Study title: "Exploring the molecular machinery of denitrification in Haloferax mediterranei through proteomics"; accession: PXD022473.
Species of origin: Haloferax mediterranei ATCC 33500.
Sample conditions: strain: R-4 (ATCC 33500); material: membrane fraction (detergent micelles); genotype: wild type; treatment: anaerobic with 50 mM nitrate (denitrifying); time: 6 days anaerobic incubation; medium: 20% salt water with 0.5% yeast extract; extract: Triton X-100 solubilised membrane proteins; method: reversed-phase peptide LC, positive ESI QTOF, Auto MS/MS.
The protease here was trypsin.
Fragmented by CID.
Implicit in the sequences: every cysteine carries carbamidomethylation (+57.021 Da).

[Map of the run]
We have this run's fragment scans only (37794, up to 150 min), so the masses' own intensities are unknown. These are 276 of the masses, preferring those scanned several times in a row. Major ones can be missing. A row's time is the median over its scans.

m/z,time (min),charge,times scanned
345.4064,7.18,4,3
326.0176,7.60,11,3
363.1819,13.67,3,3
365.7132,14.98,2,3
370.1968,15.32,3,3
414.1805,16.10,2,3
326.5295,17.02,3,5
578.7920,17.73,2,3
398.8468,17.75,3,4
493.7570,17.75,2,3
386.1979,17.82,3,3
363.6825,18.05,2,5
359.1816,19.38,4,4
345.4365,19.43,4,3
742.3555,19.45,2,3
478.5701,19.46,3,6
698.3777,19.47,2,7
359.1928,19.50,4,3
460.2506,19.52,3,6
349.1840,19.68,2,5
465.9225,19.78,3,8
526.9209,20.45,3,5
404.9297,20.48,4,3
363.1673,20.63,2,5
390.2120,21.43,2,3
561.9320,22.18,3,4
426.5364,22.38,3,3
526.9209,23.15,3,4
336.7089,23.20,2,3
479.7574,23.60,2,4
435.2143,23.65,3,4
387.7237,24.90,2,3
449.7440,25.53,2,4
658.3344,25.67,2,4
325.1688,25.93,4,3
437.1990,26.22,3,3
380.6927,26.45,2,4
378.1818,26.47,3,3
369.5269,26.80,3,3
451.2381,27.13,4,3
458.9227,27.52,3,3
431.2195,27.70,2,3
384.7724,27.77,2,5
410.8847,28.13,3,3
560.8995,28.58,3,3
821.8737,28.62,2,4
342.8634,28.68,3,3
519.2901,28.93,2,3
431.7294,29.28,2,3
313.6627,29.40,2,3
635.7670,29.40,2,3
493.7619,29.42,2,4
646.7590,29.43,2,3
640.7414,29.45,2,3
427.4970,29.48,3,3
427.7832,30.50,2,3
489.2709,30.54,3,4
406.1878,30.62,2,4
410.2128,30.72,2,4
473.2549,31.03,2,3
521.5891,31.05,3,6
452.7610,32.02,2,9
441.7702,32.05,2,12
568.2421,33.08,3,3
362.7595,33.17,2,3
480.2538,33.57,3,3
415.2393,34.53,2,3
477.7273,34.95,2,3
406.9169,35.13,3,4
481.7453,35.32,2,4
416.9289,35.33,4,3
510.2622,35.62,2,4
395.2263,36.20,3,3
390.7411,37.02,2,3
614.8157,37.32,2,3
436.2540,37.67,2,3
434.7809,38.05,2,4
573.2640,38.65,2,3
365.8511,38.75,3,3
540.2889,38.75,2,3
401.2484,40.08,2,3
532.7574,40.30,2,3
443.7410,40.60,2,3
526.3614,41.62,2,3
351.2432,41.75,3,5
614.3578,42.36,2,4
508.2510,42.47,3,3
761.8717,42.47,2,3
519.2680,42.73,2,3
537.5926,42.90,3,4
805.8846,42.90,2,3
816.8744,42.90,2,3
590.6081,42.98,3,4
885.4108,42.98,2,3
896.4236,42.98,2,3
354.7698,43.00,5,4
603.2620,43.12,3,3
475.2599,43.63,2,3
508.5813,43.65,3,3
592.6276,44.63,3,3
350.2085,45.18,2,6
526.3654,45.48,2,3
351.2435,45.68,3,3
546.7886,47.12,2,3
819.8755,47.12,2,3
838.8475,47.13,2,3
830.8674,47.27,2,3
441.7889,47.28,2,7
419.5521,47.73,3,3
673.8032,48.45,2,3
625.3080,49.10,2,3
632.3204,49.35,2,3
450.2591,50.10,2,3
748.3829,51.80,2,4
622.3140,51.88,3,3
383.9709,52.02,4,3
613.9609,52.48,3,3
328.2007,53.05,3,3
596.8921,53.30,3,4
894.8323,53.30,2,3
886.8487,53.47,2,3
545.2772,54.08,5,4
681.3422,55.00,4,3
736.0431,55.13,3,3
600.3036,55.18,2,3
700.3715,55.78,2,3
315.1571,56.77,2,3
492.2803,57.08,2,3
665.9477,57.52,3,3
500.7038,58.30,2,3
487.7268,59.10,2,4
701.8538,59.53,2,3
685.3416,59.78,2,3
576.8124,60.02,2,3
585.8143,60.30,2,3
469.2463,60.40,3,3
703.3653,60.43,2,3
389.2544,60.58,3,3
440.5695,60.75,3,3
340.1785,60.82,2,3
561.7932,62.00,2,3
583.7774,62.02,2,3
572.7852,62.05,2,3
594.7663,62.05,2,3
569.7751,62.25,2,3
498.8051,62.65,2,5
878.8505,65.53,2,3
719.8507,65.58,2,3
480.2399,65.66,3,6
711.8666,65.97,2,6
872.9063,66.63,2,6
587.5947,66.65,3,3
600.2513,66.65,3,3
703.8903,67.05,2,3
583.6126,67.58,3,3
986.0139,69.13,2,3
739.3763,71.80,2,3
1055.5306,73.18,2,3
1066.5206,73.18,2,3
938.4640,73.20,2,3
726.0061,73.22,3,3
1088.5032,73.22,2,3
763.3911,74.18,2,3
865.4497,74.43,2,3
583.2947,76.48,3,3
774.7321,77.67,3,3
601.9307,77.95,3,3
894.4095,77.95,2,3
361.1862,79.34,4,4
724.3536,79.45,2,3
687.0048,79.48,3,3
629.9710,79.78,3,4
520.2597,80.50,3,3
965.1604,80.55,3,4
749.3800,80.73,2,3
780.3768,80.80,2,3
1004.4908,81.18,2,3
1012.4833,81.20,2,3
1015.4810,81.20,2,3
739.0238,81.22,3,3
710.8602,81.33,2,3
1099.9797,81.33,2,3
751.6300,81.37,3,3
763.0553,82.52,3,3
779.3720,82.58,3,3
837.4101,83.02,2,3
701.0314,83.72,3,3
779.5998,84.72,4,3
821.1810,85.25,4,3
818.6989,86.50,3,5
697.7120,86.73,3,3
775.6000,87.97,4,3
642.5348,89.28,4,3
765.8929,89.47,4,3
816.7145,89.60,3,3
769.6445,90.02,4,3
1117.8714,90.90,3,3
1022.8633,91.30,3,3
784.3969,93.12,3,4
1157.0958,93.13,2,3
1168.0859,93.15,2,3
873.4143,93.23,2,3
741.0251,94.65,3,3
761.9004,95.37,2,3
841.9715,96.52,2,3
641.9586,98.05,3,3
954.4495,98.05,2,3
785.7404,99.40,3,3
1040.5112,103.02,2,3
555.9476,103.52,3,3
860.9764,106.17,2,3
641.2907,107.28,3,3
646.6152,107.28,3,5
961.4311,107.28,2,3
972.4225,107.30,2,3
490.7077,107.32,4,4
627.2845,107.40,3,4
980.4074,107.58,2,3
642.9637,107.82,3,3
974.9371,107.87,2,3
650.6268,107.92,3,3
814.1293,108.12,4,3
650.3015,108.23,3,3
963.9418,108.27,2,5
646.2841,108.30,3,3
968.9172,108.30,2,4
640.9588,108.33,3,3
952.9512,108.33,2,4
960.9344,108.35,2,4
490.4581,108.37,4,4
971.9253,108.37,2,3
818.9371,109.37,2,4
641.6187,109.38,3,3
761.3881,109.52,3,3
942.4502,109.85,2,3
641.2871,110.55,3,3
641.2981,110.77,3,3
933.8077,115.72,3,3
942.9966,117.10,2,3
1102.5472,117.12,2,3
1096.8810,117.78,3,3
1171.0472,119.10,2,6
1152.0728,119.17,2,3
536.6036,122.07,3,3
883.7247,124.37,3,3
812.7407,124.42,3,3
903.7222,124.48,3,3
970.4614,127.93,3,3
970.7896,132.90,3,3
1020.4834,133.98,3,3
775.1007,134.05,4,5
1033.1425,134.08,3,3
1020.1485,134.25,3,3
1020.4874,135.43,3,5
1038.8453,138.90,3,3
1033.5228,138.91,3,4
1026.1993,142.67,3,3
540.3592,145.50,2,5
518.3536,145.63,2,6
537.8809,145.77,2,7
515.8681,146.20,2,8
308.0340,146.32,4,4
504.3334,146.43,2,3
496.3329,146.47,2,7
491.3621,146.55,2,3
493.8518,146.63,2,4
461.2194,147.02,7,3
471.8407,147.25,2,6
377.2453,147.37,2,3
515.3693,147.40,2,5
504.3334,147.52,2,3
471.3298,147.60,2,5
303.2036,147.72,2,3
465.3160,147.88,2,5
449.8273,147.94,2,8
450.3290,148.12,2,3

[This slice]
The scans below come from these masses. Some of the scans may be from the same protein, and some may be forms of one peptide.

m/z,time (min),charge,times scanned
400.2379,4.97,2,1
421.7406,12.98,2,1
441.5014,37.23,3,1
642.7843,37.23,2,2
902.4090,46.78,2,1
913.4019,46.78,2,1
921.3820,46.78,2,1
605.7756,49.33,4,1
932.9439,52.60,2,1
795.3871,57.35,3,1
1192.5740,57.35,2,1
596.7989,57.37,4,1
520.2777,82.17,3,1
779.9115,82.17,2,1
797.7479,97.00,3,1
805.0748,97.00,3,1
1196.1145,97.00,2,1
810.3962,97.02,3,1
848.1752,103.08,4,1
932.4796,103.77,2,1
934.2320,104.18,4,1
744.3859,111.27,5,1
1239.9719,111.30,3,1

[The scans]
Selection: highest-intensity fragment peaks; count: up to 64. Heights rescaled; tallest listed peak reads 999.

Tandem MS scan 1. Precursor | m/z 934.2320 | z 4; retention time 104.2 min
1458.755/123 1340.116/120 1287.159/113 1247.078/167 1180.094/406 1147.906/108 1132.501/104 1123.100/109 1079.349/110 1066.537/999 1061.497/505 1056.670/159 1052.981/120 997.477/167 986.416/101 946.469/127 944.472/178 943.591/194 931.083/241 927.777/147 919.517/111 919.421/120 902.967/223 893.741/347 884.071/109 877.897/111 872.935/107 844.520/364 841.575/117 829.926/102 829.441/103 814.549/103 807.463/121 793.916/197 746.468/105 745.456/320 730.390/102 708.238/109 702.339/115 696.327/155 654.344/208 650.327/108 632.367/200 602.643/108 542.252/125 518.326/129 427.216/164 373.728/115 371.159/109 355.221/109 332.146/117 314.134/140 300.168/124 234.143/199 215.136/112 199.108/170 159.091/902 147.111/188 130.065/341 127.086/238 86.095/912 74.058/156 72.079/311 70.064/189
Assigned peaks: 147.111 -> y1 +K | 74.058 -> y1(2+) | 234.143 -> y2 +S | 518.326 -> y4 +K(+43.01)L | 632.367 -> y5 +N | 745.456 -> y6 +L | 844.520 -> y7 +V | 943.591 -> y8 +V | 1056.670 -> y9 +L | 1458.755 -> b13 | 793.916 -> b14(2+) +Q | 946.469 -> b17(2+) +AM(+15.99)S | 1061.497 -> b19(2+) +TE | 1052.981 -> b19-NH3(2+) | 199.108 -> int(PT) | 300.168 -> int(WL) | 70.064 -> Imm-P | 72.079 -> Imm-V | 86.095 -> Imm-L/I | 159.091 -> Imm-W
ID: IDVHYNPGHIQAIQAM(+15.99)STEPTGDWLVVLNK(+43.01)LSK
Chance of being right: 35%
Source protein: Nitrous-oxide reductase (nosZ, I3R9L6), if the peptide is right

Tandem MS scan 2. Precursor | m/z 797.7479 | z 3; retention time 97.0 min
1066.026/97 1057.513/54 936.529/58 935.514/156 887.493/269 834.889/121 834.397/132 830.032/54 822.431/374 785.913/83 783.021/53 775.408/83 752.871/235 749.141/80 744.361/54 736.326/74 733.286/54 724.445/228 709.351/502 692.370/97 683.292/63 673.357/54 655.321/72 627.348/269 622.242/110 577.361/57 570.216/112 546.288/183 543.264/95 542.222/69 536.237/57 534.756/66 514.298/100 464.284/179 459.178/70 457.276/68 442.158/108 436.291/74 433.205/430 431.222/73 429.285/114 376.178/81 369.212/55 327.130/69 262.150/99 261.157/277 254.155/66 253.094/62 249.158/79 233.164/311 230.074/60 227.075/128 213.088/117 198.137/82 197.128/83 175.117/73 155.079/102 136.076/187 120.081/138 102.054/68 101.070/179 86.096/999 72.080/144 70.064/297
Assigned peaks: 376.178 -> y3 +NDK | 433.205 -> y4 +G | 546.288 -> y5 +I | 709.351 -> y6 +Y | 822.431 -> y7 +I | 935.514 -> y8 +L | 752.871 -> y13(2+) | 834.397 -> y14(2+) +Y | 1066.026 -> y19(2+) | 261.157 -> b2 +FL | 457.276 -> b4 +PV | 514.298 -> b5 +G | 724.445 -> b7 +PI | 887.493 -> b8 +Y | 744.361 -> y13-NH3(2+) | 1057.513 -> y19-NH3(2+) | 233.164 -> a2 | 429.285 -> a4 | 155.079 -> int(GP) | 197.128 -> int(PV) | 213.088 -> int(PD) | 230.074 -> int(DN) | 327.130 -> int(PDN) | 464.284 -> int(PVGPI) | 570.216 -> int(PDNDQ) | 627.348 -> int(PVGPIY) | 683.292 -> int(PDNDQL) | 70.064 -> Imm-P | 72.080 -> Imm-V | 86.096 -> Imm-L/I | 101.070 -> Imm-Q | 120.081 -> Imm-F | 136.076 -> Imm-Y
ID: FLPVGPIYPDNDQLIYIGNDK
Chance of being right: 99%
Source protein: Nitrous-oxide reductase (nosZ, I3R9L6)

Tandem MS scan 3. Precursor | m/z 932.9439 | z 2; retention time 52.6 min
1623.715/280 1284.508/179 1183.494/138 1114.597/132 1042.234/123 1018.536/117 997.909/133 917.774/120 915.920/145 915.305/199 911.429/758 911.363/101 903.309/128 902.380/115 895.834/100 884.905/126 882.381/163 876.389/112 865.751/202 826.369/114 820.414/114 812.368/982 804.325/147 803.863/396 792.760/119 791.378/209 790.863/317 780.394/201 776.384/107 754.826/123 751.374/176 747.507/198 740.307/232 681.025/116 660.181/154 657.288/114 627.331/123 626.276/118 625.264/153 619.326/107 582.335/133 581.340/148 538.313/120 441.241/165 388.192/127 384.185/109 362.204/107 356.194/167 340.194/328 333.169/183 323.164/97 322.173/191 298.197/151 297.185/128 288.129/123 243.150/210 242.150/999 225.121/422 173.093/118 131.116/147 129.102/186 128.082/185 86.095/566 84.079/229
Assigned peaks: 740.307 -> y6 | 882.381 -> y8 +AA | 1183.494 -> y10 +WD | 1623.715 -> y14 | 812.368 -> y14(2+) | 876.389 -> y15(2+) +Q | 242.150 -> b2 +IQ | 581.340 -> b5 +PAK(+43.01) | 129.102 -> y1-H2O | 754.826 -> y13-H2O(2+) | 803.863 -> y14-NH3(2+) | 225.121 -> b2-NH3 | 322.173 -> b3-NH3 | 86.095 -> Imm-L/I
ID: IQPAK(+43.01)TWDAADYEGEK
Chance of being right: 40%
Source protein: Nitrous-oxide reductase (nosZ, I3R9L6), if the peptide is right

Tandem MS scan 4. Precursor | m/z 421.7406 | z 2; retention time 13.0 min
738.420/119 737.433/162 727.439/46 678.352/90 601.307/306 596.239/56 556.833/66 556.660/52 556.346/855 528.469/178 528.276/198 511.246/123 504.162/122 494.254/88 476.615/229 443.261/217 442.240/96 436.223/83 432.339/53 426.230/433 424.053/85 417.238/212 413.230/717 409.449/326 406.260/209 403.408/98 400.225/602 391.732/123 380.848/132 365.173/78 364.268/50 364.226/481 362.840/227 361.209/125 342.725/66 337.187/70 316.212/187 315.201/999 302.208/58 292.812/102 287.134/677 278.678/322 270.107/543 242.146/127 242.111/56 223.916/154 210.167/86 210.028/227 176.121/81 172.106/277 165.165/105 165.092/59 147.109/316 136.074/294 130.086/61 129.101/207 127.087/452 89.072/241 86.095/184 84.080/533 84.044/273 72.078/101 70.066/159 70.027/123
Assigned peaks: 315.201 -> y3 +PAK | 443.261 -> y4 +Q | 556.346 -> y5 +I | 278.678 -> y5(2+) | 727.439 -> y6 +K(+43.01) | 364.226 -> y6(2+) | 287.134 -> b2 +DK(+43.01) | 400.225 -> b3 +I | 528.276 -> b4 +Q | 129.101 -> y1-H2O | 130.086 -> y1-NH3 | 426.230 -> y4-NH3 | 270.107 -> b2-NH3 | 511.246 -> b4-NH3 | 678.352 -> b6-H2O | 413.230 -> p-NH3(2+) | 70.066 -> Imm-P | 84.044 -> Imm-Q-NH3 | 84.080 -> Imm-K-NH3 | 86.095 -> Imm-L/I
ID: DK(+43.01)IQPAK
Chance of being right: 60%
Close rivals: (+43.01)-DKIQPAK (confidence 25%)
Too few site-determining ions to place the modification firmly.
Source protein: Nitrous-oxide reductase (nosZ, I3R9L6)

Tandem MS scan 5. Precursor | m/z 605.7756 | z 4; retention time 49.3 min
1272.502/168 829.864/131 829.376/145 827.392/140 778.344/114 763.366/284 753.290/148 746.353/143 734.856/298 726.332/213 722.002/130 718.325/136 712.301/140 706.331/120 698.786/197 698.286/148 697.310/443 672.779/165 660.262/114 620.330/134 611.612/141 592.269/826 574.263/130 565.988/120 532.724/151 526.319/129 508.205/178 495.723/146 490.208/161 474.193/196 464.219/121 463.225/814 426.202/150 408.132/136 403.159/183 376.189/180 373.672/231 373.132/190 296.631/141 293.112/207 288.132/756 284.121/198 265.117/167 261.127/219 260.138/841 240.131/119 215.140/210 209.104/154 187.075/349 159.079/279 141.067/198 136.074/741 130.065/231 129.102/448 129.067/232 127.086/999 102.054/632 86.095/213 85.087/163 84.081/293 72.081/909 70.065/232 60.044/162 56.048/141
Assigned peaks: 376.189 -> y3 +NSR | 463.225 -> y4 +S | 592.269 -> y5 +E | 763.366 -> y6 +K(+43.01) | 706.331 -> y11(2+) | 734.856 -> y12(2+) +G | 288.132 -> b2 +TW | 403.159 -> b3 +D | 474.193 -> b4 +A | 660.262 -> b6 +AD | 698.286 -> b12(2+) | 574.263 -> y5-H2O | 746.353 -> y6-NH3 | 373.672 -> y6-NH3(2+) | 726.332 -> y12-NH3(2+) | 260.138 -> a2 | 265.117 -> int(YE-CO) | 293.112 -> int(YE) | 373.132 -> int(DAAD) | 60.044 -> Imm-S | 72.081 -> Imm-V | 84.081 -> Imm-K-NH3 | 102.054 -> Imm-E | 136.074 -> Imm-Y | 698.786 -> b12(2+) 13C
ID: TWDAADYEGEKEYVK(+43.01)ESNSR
Chance of being right: 90%
Source protein: Nitrous-oxide reductase (nosZ, I3R9L6)

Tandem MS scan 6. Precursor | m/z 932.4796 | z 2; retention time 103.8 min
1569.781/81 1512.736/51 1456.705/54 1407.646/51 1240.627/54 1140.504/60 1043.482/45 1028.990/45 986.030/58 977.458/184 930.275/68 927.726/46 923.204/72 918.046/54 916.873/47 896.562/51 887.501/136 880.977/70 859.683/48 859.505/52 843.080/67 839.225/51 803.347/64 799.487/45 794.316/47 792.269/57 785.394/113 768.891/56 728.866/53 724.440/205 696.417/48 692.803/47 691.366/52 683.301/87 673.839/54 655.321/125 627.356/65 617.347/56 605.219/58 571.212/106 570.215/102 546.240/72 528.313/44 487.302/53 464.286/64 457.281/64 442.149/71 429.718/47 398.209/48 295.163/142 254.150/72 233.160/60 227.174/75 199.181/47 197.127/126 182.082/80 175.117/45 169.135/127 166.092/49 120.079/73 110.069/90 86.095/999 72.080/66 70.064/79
Compared with scan 2, this peptide measures about 527.28 Da lighter. The peaks in common include scan 2's b4, b7 and b8.
Assigned peaks: 182.082 -> y1 +Y | 295.163 -> y2 +I | 977.458 -> y8 | 1140.504 -> y9 +Y | 457.281 -> b4 | 724.440 -> b7 +GPI | 887.501 -> b8 +Y | 1456.705 -> b13 | 1569.781 -> b14 +L | 859.505 -> a8 | 169.135 -> int(PV-CO) | 197.127 -> int(PV) | 199.181 -> int(LI-CO) | 227.174 -> int(LI) | 254.150 -> int(PVG) | 464.286 -> int(PVGPI) | 570.215 -> int(PDNDQ) | 683.301 -> int(PDNDQL) | 70.064 -> Imm-P | 72.080 -> Imm-V | 86.095 -> Imm-L/I | 120.079 -> Imm-F
ID: FLPVGPIYPDNDQLIY
Chance of being right: 85%
Source protein: Nitrous-oxide reductase (nosZ, I3R9L6)

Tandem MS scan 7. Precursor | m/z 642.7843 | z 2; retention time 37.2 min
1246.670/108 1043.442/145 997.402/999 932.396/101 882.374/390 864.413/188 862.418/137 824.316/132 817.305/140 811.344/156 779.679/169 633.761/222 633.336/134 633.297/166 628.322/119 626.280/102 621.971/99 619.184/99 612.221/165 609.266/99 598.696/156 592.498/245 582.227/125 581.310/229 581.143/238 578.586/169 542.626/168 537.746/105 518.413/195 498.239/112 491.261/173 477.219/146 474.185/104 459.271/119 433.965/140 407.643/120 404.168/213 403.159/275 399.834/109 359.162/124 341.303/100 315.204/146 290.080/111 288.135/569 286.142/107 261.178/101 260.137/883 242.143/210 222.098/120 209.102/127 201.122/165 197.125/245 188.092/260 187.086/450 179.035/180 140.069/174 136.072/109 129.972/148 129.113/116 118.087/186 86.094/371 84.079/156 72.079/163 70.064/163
Assigned peaks: 811.344 -> y7 | 882.374 -> y8 +A | 997.402 -> y9 +D | 288.135 -> b2 +TW | 403.159 -> b3 +D | 260.137 -> a2 | 633.761 -> p-H2O(2+) | 84.079 -> Imm-K-NH3 | 136.072 -> Imm-Y
ID: TWDAADYEGEK
Chance of being right: 90%
Source protein: Nitrous-oxide reductase (nosZ, I3R9L6)

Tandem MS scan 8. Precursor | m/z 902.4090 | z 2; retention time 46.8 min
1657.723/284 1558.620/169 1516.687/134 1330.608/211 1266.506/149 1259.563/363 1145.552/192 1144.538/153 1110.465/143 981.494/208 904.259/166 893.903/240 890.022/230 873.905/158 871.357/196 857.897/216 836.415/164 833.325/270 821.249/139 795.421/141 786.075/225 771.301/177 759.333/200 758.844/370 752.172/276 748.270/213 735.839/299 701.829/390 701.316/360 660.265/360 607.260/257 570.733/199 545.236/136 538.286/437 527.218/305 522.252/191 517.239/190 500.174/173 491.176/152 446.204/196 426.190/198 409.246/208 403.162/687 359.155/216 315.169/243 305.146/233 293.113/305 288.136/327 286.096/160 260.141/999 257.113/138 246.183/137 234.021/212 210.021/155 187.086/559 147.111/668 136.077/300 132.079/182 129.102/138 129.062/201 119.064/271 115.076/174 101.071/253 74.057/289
Against scan 7, this peptide measures about 519.25 Da heavier. Recurring here: scan 7's b2 and b3. Moved by the same mass: scan 7's y7 to 1330.608 (y11 here).
Assigned peaks: 147.111 -> y1 +K | 246.183 -> y2 +V | 409.246 -> y3 +Y | 538.286 -> y4 +E | 795.421 -> y6 +EK | 981.494 -> y8 +EG | 1144.538 -> y9 +Y | 1259.563 -> y10 +D | 1330.608 -> y11 +A | 1516.687 -> y13 +DA | 758.844 -> y13(2+) | 288.136 -> b2 +TW | 403.162 -> b3 +D | 545.236 -> b5 +AA | 660.265 -> b6 +D | 1266.506 -> b11 | 1558.620 -> b13 +EY | 1657.723 -> b14 +V | 129.102 -> y1-H2O | 527.218 -> b5-H2O | 771.301 -> b13-NH3(2+) | 260.141 -> a2 | 517.239 -> a5 | 893.903 -> p-NH3(2+) | 293.113 -> int(YE) | 315.169 -> int(GEK) | 136.077 -> Imm-Y | 1145.552 -> y9 13C
ID: TWDAADYEGEKEYVK
Chance of being right: 99%
Source protein: Nitrous-oxide reductase (nosZ, I3R9L6)

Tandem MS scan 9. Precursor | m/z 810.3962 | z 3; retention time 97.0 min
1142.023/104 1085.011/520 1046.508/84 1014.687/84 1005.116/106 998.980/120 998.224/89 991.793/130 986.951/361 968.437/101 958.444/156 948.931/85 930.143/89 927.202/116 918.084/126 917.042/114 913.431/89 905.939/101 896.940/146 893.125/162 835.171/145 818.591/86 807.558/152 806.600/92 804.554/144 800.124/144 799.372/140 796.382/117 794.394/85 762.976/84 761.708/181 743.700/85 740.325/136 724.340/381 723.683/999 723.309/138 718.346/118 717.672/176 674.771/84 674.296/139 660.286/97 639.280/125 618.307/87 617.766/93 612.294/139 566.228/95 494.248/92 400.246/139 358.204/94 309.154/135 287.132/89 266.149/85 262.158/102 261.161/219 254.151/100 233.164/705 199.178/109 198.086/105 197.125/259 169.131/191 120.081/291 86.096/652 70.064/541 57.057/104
Assigned peaks: none made
ID: unidentified

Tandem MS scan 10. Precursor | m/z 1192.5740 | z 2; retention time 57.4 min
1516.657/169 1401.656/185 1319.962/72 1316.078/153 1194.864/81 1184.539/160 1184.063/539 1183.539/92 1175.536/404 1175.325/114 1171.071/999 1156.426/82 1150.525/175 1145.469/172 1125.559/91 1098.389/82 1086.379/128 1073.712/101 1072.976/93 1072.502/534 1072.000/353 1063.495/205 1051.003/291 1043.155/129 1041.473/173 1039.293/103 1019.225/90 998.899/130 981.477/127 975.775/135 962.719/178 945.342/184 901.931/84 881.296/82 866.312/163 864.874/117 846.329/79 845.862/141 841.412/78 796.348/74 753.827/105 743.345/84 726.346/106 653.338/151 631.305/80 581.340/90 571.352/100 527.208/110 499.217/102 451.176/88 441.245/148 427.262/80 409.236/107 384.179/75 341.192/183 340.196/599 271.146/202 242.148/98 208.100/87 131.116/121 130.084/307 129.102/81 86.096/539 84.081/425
Assigned peaks: 409.236 -> y3 +YVK | 981.477 -> y8 | 1401.656 -> y12 | 1516.657 -> y13 +D | 1072.000 -> y18(2+) | 242.148 -> b2 +IQ | 581.340 -> b5 +PAK(+43.01) | 1125.559 -> b10 | 129.102 -> y1-H2O | 130.084 -> y1-NH3 | 1063.495 -> y18-NH3(2+) | 1183.539 -> p-H2O(2+) | 1184.063 -> p-NH3(2+) | 340.196 -> int(PAK(+43.01)) | 441.245 -> int(PAK(+43.01)T) | 84.081 -> Imm-K-NH3 | 86.096 -> Imm-L/I | 1072.502 -> y18(2+) 13C
ID: IQPAK(+43.01)TWDAADYEGEKEYVK
Chance of being right: 35%
Source protein: Nitrous-oxide reductase (nosZ, I3R9L6), if the peptide is right

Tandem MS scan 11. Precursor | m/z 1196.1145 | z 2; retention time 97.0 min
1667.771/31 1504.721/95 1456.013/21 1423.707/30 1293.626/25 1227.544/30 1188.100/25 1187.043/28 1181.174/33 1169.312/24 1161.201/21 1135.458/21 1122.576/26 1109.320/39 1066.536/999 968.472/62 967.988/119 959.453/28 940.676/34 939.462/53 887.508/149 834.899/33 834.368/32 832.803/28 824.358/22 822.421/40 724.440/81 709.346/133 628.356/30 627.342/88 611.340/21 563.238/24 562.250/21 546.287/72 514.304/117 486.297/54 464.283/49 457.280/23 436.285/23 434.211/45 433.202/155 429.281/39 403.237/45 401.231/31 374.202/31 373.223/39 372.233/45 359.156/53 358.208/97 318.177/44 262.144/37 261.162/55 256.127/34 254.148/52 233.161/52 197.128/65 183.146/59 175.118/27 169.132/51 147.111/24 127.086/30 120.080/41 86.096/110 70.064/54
Same neutral mass as scan 2, in a different charge state and at about the same time. Recurring here: scan 2's b4, b5, b7, b8, y4, y5, y6 and y7.
Assigned peaks: 147.111 -> y1 +K | 262.144 -> y2 +D | 433.202 -> y4 +GN | 546.287 -> y5 +I | 709.346 -> y6 +Y | 822.421 -> y7 +I | 1504.721 -> y13 | 1667.771 -> y14 +Y | 939.462 -> y16(2+) +PI | 967.988 -> y17(2+) +G | 1122.576 -> y20(2+) +LPV | 261.162 -> b2 +FL | 358.208 -> b3 +P | 457.280 -> b4 +V | 514.304 -> b5 +G | 724.440 -> b7 +PI | 887.508 -> b8 +Y | 359.156 -> y3-NH3 | 959.453 -> y17-NH3(2+) | 233.161 -> a2 | 429.281 -> a4 | 169.132 -> int(PV-CO) | 197.128 -> int(PV) | 254.148 -> int(PVG) | 464.283 -> int(PVGPI) | 70.064 -> Imm-P | 86.096 -> Imm-L/I | 120.080 -> Imm-F
ID: FLPVGPIYPDNDQLIYIGNDK
Chance of being right: 99%
Source protein: Nitrous-oxide reductase (nosZ, I3R9L6)

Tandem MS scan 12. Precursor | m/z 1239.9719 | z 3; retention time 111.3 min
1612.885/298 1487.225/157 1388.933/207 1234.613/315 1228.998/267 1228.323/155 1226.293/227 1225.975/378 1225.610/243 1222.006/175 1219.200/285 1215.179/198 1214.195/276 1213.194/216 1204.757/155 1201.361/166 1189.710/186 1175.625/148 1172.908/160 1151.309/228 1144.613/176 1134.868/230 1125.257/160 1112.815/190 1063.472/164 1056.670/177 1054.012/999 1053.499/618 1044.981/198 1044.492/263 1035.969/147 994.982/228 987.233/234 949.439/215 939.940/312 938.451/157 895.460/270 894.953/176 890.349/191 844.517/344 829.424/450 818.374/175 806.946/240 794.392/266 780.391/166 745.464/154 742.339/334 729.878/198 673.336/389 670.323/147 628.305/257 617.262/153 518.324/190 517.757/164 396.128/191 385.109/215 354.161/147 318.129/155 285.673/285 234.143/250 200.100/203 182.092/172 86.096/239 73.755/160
Assigned peaks: 518.324 -> y4 | 745.464 -> y6 +LN | 844.517 -> y7 +V | 1056.670 -> y9 +LV | 1612.885 -> y14 | 806.946 -> y14(2+) | 628.305 -> b5 | 742.339 -> b6 +N | 673.336 -> b12(2+) | 729.878 -> b13(2+) +I | 829.424 -> b15(2+) +QA | 894.953 -> b16(2+) +M | 938.451 -> b17(2+) +S | 1053.499 -> b19(2+) +TE | 1487.225 -> b27(2+) | 1044.492 -> b19-H2O(2+) | 1044.981 -> b19-NH3(2+) | 318.129 -> int(STE) | 86.096 -> Imm-L/I | 895.460 -> b16(2+) 13C
ID: IDVHYNPGHIQAIQAMSTEPTGDWLVVLNKLSK(+43.01)
Chance of being right: 30%
Close rivals: IDVHYNPGHIQAIQAMSTEPTGDWLVVLNK(+43.01)LSK (confidence 5%)
Too few site-determining ions to place the modification firmly.
Source protein: Nitrous-oxide reductase (nosZ, I3R9L6), if the peptide is right

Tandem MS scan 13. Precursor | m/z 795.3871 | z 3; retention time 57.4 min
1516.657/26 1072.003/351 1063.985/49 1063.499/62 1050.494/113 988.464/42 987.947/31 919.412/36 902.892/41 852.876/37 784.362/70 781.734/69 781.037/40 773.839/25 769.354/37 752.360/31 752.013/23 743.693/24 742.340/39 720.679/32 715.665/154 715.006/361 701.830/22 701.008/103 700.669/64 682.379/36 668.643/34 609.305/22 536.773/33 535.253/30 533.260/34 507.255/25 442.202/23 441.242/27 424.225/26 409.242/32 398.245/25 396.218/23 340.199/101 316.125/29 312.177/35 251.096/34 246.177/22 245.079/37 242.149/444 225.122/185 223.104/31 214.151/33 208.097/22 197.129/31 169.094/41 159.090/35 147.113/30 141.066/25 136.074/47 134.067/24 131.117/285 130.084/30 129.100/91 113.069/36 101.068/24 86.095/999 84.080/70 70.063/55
Assigned peaks: 147.113 -> y1 +K | 246.177 -> y2 +V | 409.242 -> y3 +Y | 1516.657 -> y13 | 987.947 -> y16(2+) +K(+43.01)TW | 1072.003 -> y18(2+) +PA | 242.149 -> b2 +IQ | 682.379 -> b6 | 988.464 -> b17(2+) | 129.100 -> y1-H2O | 130.084 -> y1-NH3 | 1063.499 -> y18-NH3(2+) | 225.122 -> b2-NH3 | 214.151 -> a2 | 340.199 -> int(PAK(+43.01)) | 441.242 -> int(PAK(+43.01)T) | 70.063 -> Imm-P | 84.080 -> Imm-K-NH3 | 86.095 -> Imm-L/I | 136.074 -> Imm-Y | 159.090 -> Imm-W
ID: IQPAK(+43.01)TWDAADYEGEKEYVK
Chance of being right: 35%
Source protein: Nitrous-oxide reductase (nosZ, I3R9L6), if the peptide is right

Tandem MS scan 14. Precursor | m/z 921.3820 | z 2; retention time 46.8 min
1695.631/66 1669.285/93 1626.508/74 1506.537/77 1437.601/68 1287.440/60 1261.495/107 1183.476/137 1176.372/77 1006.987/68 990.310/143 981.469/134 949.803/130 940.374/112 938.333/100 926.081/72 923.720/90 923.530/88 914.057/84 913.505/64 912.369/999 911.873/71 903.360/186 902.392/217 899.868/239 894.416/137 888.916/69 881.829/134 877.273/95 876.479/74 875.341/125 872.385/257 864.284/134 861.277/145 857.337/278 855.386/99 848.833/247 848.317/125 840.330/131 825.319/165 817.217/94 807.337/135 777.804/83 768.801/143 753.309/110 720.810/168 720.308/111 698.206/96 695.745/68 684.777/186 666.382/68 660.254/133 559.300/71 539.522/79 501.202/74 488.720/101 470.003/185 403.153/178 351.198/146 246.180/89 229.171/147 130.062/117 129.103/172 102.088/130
Assigned peaks: none made
ID: no confident match

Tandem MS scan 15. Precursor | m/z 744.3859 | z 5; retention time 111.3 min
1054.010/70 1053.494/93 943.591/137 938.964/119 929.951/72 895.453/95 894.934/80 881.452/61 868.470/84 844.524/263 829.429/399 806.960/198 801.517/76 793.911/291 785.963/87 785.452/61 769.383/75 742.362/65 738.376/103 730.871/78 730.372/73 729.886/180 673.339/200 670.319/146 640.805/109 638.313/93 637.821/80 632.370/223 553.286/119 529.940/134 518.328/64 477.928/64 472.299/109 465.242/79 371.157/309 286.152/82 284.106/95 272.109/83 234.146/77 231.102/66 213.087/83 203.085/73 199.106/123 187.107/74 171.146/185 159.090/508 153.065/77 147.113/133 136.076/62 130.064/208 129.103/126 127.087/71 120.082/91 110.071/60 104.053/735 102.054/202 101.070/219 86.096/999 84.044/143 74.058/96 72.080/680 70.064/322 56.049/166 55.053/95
Assigned peaks: 147.113 -> y1 +K | 234.146 -> y2 +S | 518.328 -> y4 +K(+43.01)L | 632.370 -> y5 +N | 844.524 -> y7 +VL | 943.591 -> y8 +V | 472.299 -> y8(2+) | 806.960 -> y14(2+) | 465.242 -> b4 | 742.362 -> b6 +YN | 637.821 -> b11(2+) | 673.339 -> b12(2+) +A | 729.886 -> b13(2+) +I | 793.911 -> b14(2+) +Q | 829.429 -> b15(2+) +A | 553.286 -> b15(3+) | 894.934 -> b16(2+) +M | 1053.494 -> b19(2+) +STE | 129.103 -> y1-H2O | 929.951 -> b17-NH3(2+) | 199.106 -> int(PT) | 203.085 -> int(AM) | 286.152 -> int(NK(+43.01)) | 371.157 -> int(PTGD) | 670.319 -> int(PTGDWL) | 70.064 -> Imm-P | 72.080 -> Imm-V | 84.044 -> Imm-E-H2O | 86.096 -> Imm-L/I | 101.070 -> Imm-Q | 102.054 -> Imm-E | 104.053 -> Imm-M | 110.071 -> Imm-H | 136.076 -> Imm-Y | 159.090 -> Imm-W
ID: IDVHYNPGHIQAIQAMSTEPTGDWLVVLNK(+43.01)LSK
Chance of being right: 40%
Source protein: Nitrous-oxide reductase (nosZ, I3R9L6), if the peptide is right

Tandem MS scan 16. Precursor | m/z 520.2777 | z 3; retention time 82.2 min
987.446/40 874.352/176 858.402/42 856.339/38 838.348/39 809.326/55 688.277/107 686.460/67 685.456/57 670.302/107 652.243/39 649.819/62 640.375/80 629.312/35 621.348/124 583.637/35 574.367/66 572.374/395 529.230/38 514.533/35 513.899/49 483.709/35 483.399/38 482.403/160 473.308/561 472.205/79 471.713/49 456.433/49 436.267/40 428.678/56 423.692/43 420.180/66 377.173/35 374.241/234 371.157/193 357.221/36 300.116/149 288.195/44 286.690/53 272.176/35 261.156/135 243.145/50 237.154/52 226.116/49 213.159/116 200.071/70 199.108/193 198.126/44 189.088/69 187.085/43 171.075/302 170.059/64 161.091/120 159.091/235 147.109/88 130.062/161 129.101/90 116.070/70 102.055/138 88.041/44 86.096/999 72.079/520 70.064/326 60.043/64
Assigned peaks: 261.156 -> y2 +NK | 374.241 -> y3 +L | 473.308 -> y4 +V | 237.154 -> y4(2+) | 572.374 -> y5 +V | 286.690 -> y5(2+) | 685.456 -> y6 +L | 436.267 -> y7(2+) +W | 621.348 -> y11(2+) | 189.088 -> b2 +ST | 688.277 -> b7 | 874.352 -> b8 +W | 987.446 -> b9 +L | 129.101 -> y1-H2O | 243.145 -> y2-H2O | 171.075 -> b2-H2O | 300.116 -> b3-H2O | 856.339 -> b8-H2O | 161.091 -> a2 | 199.108 -> int(PT) | 213.159 -> int(LV) | 371.157 -> int(PTGD) | 60.043 -> Imm-S | 70.064 -> Imm-P | 72.079 -> Imm-V | 86.096 -> Imm-L/I | 102.055 -> Imm-E | 159.091 -> Imm-W
ID: STEPTGDWLVVLNK
Chance of being right: 99%
Source protein: Nitrous-oxide reductase (nosZ, I3R9L6)

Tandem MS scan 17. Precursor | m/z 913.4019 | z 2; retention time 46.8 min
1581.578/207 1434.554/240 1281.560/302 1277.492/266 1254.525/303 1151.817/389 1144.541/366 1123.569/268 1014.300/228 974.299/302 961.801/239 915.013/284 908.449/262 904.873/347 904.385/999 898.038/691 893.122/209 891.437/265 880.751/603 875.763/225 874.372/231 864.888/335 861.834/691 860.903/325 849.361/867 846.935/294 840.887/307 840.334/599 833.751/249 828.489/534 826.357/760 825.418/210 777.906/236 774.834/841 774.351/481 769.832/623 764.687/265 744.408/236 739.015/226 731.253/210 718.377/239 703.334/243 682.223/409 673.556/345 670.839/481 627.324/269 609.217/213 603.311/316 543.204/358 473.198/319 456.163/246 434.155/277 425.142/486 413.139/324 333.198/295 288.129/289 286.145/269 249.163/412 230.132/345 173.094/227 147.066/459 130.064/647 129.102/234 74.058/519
Assigned peaks: 1144.541 -> y9 | 1281.560 -> y10 +D(+21.98) | 769.832 -> y13(2+) +DAA | 288.129 -> b2 +TW | 840.334 -> b14(2+) | 129.102 -> y1-H2O | 74.058 -> a1 | 904.385 -> p-H2O(2+) | 904.873 -> p-NH3(2+)
ID: TWDAADYEGEKEYVK with a sodium ion in place of a proton (+21.982 Da); the site is not settled
Chance of being right: 30%
Source protein: Nitrous-oxide reductase (nosZ, I3R9L6), if the peptide is right

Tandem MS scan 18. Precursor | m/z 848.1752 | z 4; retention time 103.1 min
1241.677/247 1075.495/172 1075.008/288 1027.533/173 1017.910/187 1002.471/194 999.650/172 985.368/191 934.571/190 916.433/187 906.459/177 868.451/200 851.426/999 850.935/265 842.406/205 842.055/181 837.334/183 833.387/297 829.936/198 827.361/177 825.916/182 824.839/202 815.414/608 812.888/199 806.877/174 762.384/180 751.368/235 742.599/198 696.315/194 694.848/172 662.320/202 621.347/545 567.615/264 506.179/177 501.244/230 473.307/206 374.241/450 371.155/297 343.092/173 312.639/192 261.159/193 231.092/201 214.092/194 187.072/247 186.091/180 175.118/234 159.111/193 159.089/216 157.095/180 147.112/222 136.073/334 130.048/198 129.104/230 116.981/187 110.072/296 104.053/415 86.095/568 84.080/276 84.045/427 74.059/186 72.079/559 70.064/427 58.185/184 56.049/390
Assigned peaks: none made
ID: none found

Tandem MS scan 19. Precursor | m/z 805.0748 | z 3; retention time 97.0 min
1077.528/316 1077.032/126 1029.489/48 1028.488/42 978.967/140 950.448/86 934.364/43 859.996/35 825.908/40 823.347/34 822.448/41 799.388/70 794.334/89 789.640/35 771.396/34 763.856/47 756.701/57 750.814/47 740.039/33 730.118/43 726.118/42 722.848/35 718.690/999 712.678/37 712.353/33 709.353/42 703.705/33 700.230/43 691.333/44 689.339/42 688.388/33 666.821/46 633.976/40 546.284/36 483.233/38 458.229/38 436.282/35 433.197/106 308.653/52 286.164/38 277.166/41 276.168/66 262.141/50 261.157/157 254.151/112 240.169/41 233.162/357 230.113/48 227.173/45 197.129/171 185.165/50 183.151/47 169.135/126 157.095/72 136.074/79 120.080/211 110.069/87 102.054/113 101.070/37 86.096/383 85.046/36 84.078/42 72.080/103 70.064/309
Compared with scan 2, this peptide measures about 21.98 Da heavier. Recurring here: that scan's b2, y4, y5, y6 and y7. Shifted by that mass, divided by the ion's charge: scan 2's y13(2+) to 763.856, y19(2+) to 1077.032.
Assigned peaks: 262.141 -> y2 +DK | 433.197 -> y4 +GN | 546.284 -> y5 +I | 709.353 -> y6 +Y | 822.448 -> y7 +I | 763.856 -> y13(2+) | 950.448 -> y16(2+) +PIY | 978.967 -> y17(2+) +G | 1028.488 -> y18(2+) +V | 1077.032 -> y19(2+) +P | 261.157 -> b2 +FL | 691.333 -> y6-H2O | 233.162 -> a2 | 799.388 -> p-NH3(3+) | 157.095 -> int(VG) | 197.129 -> int(PV) | 227.173 -> int(LI) | 254.151 -> int(PVG) | 70.064 -> Imm-P | 72.080 -> Imm-V | 86.096 -> Imm-L/I | 101.070 -> Imm-Q | 120.080 -> Imm-F | 136.074 -> Imm-Y | 1077.528 -> y19(2+) 13C
ID: FLPVGPIYPDNDQLIYIGNDK with a sodium ion in place of a proton (+21.982 Da) (unlocalised)
Chance of being right: 90%
Source protein: Nitrous-oxide reductase (nosZ, I3R9L6)

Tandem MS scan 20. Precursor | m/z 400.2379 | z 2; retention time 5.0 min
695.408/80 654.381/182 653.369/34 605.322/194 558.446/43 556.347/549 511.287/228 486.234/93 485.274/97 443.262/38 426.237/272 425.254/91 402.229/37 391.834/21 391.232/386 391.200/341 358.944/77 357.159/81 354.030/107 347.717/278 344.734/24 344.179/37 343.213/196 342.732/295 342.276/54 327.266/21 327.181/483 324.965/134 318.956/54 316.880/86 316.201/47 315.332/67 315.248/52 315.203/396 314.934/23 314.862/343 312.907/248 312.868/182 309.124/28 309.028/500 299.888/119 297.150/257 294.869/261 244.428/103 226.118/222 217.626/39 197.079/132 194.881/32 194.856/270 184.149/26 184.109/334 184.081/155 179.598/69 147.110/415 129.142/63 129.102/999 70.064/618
Assigned peaks: 315.203 -> y3 +PAK | 443.262 -> y4 +Q | 556.347 -> y5 +I | 485.274 -> b4 | 653.369 -> b6 +PA | 327.181 -> b6(2+) | 129.102 -> y1-H2O | 425.254 -> y4-H2O | 426.237 -> y4-NH3 | 226.118 -> b2-H2O | 391.232 -> p-H2O(2+) | 70.064 -> Imm-P
ID: DKIQPAK
Chance of being right: 95%
Source protein: Nitrous-oxide reductase (nosZ, I3R9L6)

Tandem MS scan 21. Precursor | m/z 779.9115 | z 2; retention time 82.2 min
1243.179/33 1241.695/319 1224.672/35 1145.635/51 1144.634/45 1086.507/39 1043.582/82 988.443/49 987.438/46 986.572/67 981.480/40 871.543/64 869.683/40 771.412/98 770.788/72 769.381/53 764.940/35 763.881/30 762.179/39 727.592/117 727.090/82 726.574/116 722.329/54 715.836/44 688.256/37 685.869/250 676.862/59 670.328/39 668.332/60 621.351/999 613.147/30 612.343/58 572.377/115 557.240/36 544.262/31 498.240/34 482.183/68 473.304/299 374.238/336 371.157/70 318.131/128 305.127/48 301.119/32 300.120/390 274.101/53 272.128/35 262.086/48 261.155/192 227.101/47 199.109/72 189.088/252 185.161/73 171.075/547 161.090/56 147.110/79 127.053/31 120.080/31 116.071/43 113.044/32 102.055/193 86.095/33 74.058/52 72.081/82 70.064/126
Same neutral mass as scan 16, in a different charge state and at about the same time. The peaks in common include scan 16's b2, b9, y2, y3, y4, y5 and y11(2+).
Assigned peaks: 147.110 -> y1 +K | 261.155 -> y2 +N | 374.238 -> y3 +L | 473.304 -> y4 +V | 572.377 -> y5 +V | 871.543 -> y7 +WL | 986.572 -> y8 +D | 1043.582 -> y9 +G | 1144.634 -> y10 +T | 1241.695 -> y11 +P | 621.351 -> y11(2+) | 685.869 -> y12(2+) +E | 189.088 -> b2 +ST | 318.131 -> b3 +E | 987.438 -> b9 | 1086.507 -> b10 +V | 1224.672 -> y11-NH3 | 612.343 -> y11-H2O(2+) | 676.862 -> y12-H2O(2+) | 171.075 -> b2-H2O | 300.120 -> b3-H2O | 161.090 -> a2 | 199.109 -> int(PT) | 227.101 -> int(EP) | 274.101 -> int(TGD) | 371.157 -> int(PTGD) | 70.064 -> Imm-P | 72.081 -> Imm-V | 74.058 -> Imm-T | 86.095 -> Imm-L/I | 102.055 -> Imm-E | 988.443 -> b9 13C | 1145.635 -> y10 13C
ID: STEPTGDWLVVLNK
Chance of being right: 99%
Source protein: Nitrous-oxide reductase (nosZ, I3R9L6)

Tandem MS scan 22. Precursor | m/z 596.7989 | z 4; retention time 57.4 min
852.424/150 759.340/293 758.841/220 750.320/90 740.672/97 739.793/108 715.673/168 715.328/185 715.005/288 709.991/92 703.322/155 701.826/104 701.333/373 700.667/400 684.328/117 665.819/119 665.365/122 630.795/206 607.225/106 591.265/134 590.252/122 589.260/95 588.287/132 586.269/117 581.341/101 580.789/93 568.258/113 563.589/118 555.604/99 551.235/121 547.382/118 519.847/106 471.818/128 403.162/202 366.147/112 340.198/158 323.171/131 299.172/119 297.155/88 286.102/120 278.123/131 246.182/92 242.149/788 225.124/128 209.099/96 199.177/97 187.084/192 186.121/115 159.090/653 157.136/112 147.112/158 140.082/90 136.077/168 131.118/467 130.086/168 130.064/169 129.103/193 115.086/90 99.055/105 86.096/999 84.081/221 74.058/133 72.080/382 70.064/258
Assigned peaks: 147.112 -> y1 +K | 246.182 -> y2 +V | 665.819 -> y11(2+) | 701.333 -> y12(2+) +A | 758.841 -> y13(2+) +D | 568.258 -> y14(3+) +W | 715.005 -> y18(3+) | 242.149 -> b2 +IQ | 581.341 -> b5 +PAK(+43.01) | 129.103 -> y1-H2O | 130.086 -> y1-NH3 | 750.320 -> y13-NH3(2+) | 225.124 -> b2-NH3 | 665.365 -> b6-NH3 | 297.155 -> int(QPA) | 340.198 -> int(PAK(+43.01)) | 403.162 -> int(TWD) | 70.064 -> Imm-P | 72.080 -> Imm-V | 84.081 -> Imm-K-NH3 | 86.096 -> Imm-L/I | 136.077 -> Imm-Y | 159.090 -> Imm-W | 759.340 -> y13(2+) 13C
ID: IQPAK(+43.01)TWDAADYEGEKEYVK
Chance of being right: 40%
Source protein: Nitrous-oxide reductase (nosZ, I3R9L6), if the peptide is right

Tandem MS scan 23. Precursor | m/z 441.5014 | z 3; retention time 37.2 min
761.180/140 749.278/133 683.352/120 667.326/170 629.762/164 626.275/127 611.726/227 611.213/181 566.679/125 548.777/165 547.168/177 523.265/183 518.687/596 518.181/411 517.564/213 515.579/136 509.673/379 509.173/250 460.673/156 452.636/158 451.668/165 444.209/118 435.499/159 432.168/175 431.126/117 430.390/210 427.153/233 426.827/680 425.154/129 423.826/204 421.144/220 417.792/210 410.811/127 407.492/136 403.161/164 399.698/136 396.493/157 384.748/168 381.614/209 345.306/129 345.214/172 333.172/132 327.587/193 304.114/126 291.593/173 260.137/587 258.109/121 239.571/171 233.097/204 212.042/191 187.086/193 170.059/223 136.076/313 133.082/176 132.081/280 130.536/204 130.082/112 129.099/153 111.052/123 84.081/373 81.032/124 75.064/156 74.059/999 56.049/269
Assigned peaks: 74.059 -> y1(2+) +K | 333.172 -> y3 +GE | 425.154 -> y7(2+) | 460.673 -> y8(2+) +A | 518.181 -> y9(2+) +D | 611.213 -> y10(2+) +W | 403.161 -> b3 +TWD | 444.209 -> y4-H2O | 451.668 -> y8-H2O(2+) | 509.173 -> y9-H2O(2+) | 509.673 -> y9-NH3(2+) | 260.137 -> a2 | 435.499 -> p-H2O(3+) | 258.109 -> int(DAA) | 84.081 -> Imm-K-NH3 | 136.076 -> Imm-Y
ID: TWDAADYEGEK plus a calcium ion in place of two protons (+37.947 Da), site not determined
Chance of being right: 90%
Source protein: Nitrous-oxide reductase (nosZ, I3R9L6)

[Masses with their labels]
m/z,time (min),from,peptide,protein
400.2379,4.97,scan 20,DKIQPAK,nosZ
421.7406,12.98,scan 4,DK(+43.01)IQPAK (site uncertain),nosZ
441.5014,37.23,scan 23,TWDAADYEGEK with a calcium ion in place of two protons (+37.947 Da); the site is not settled,nosZ
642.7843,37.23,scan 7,TWDAADYEGEK,nosZ
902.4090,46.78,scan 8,TWDAADYEGEKEYVK,nosZ
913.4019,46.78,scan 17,"TWDAADYEGEKEYVK plus a sodium ion in place of a proton (+21.982 Da), site not determined (only a guess)","nosZ, if the peptide is right"
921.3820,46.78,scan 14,unassigned,-
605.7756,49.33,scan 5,TWDAADYEGEKEYVK(+43.01)ESNSR,nosZ
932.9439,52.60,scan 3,IQPAK(+43.01)TWDAADYEGEK (only a guess),"nosZ, if the peptide is right"
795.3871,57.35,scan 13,IQPAK(+43.01)TWDAADYEGEKEYVK (only a guess),"nosZ, if the peptide is right"
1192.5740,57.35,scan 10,IQPAK(+43.01)TWDAADYEGEKEYVK (only a guess),"nosZ, if the peptide is right"
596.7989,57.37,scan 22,IQPAK(+43.01)TWDAADYEGEKEYVK (only a guess),"nosZ, if the peptide is right"
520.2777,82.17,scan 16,STEPTGDWLVVLNK,nosZ
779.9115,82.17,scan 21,STEPTGDWLVVLNK,nosZ
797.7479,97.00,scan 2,FLPVGPIYPDNDQLIYIGNDK,nosZ
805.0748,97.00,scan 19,"FLPVGPIYPDNDQLIYIGNDK, carrying a sodium ion in place of a proton (+21.982 Da) at an undetermined site",nosZ
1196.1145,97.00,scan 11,FLPVGPIYPDNDQLIYIGNDK,nosZ
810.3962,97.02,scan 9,unassigned,-
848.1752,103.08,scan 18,unassigned,-
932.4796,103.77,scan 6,FLPVGPIYPDNDQLIY,nosZ
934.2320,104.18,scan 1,IDVHYNPGHIQAIQAM(+15.99)STEPTGDWLVVLNK(+43.01)LSK (only a guess),"nosZ, if the peptide is right"
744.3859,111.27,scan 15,IDVHYNPGHIQAIQAMSTEPTGDWLVVLNK(+43.01)LSK (only a guess),"nosZ, if the peptide is right"
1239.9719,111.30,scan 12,IDVHYNPGHIQAIQAMSTEPTGDWLVVLNKLSK(+43.01) (only a guess),"nosZ, if the peptide is right"

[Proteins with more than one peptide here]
- Scans 2, 4, 5, 6, 7, 8, 11, 16, 19, 20, 21 and 23: 7 peptides of Nitrous-oxide reductase (nosZ, I3R9L6). These scans cover residues 473-486, 492-512 and 540-566 of its 670 residues. Scans 1, 3, 10, 12, 13, 15, 17 and 22 may belong here too.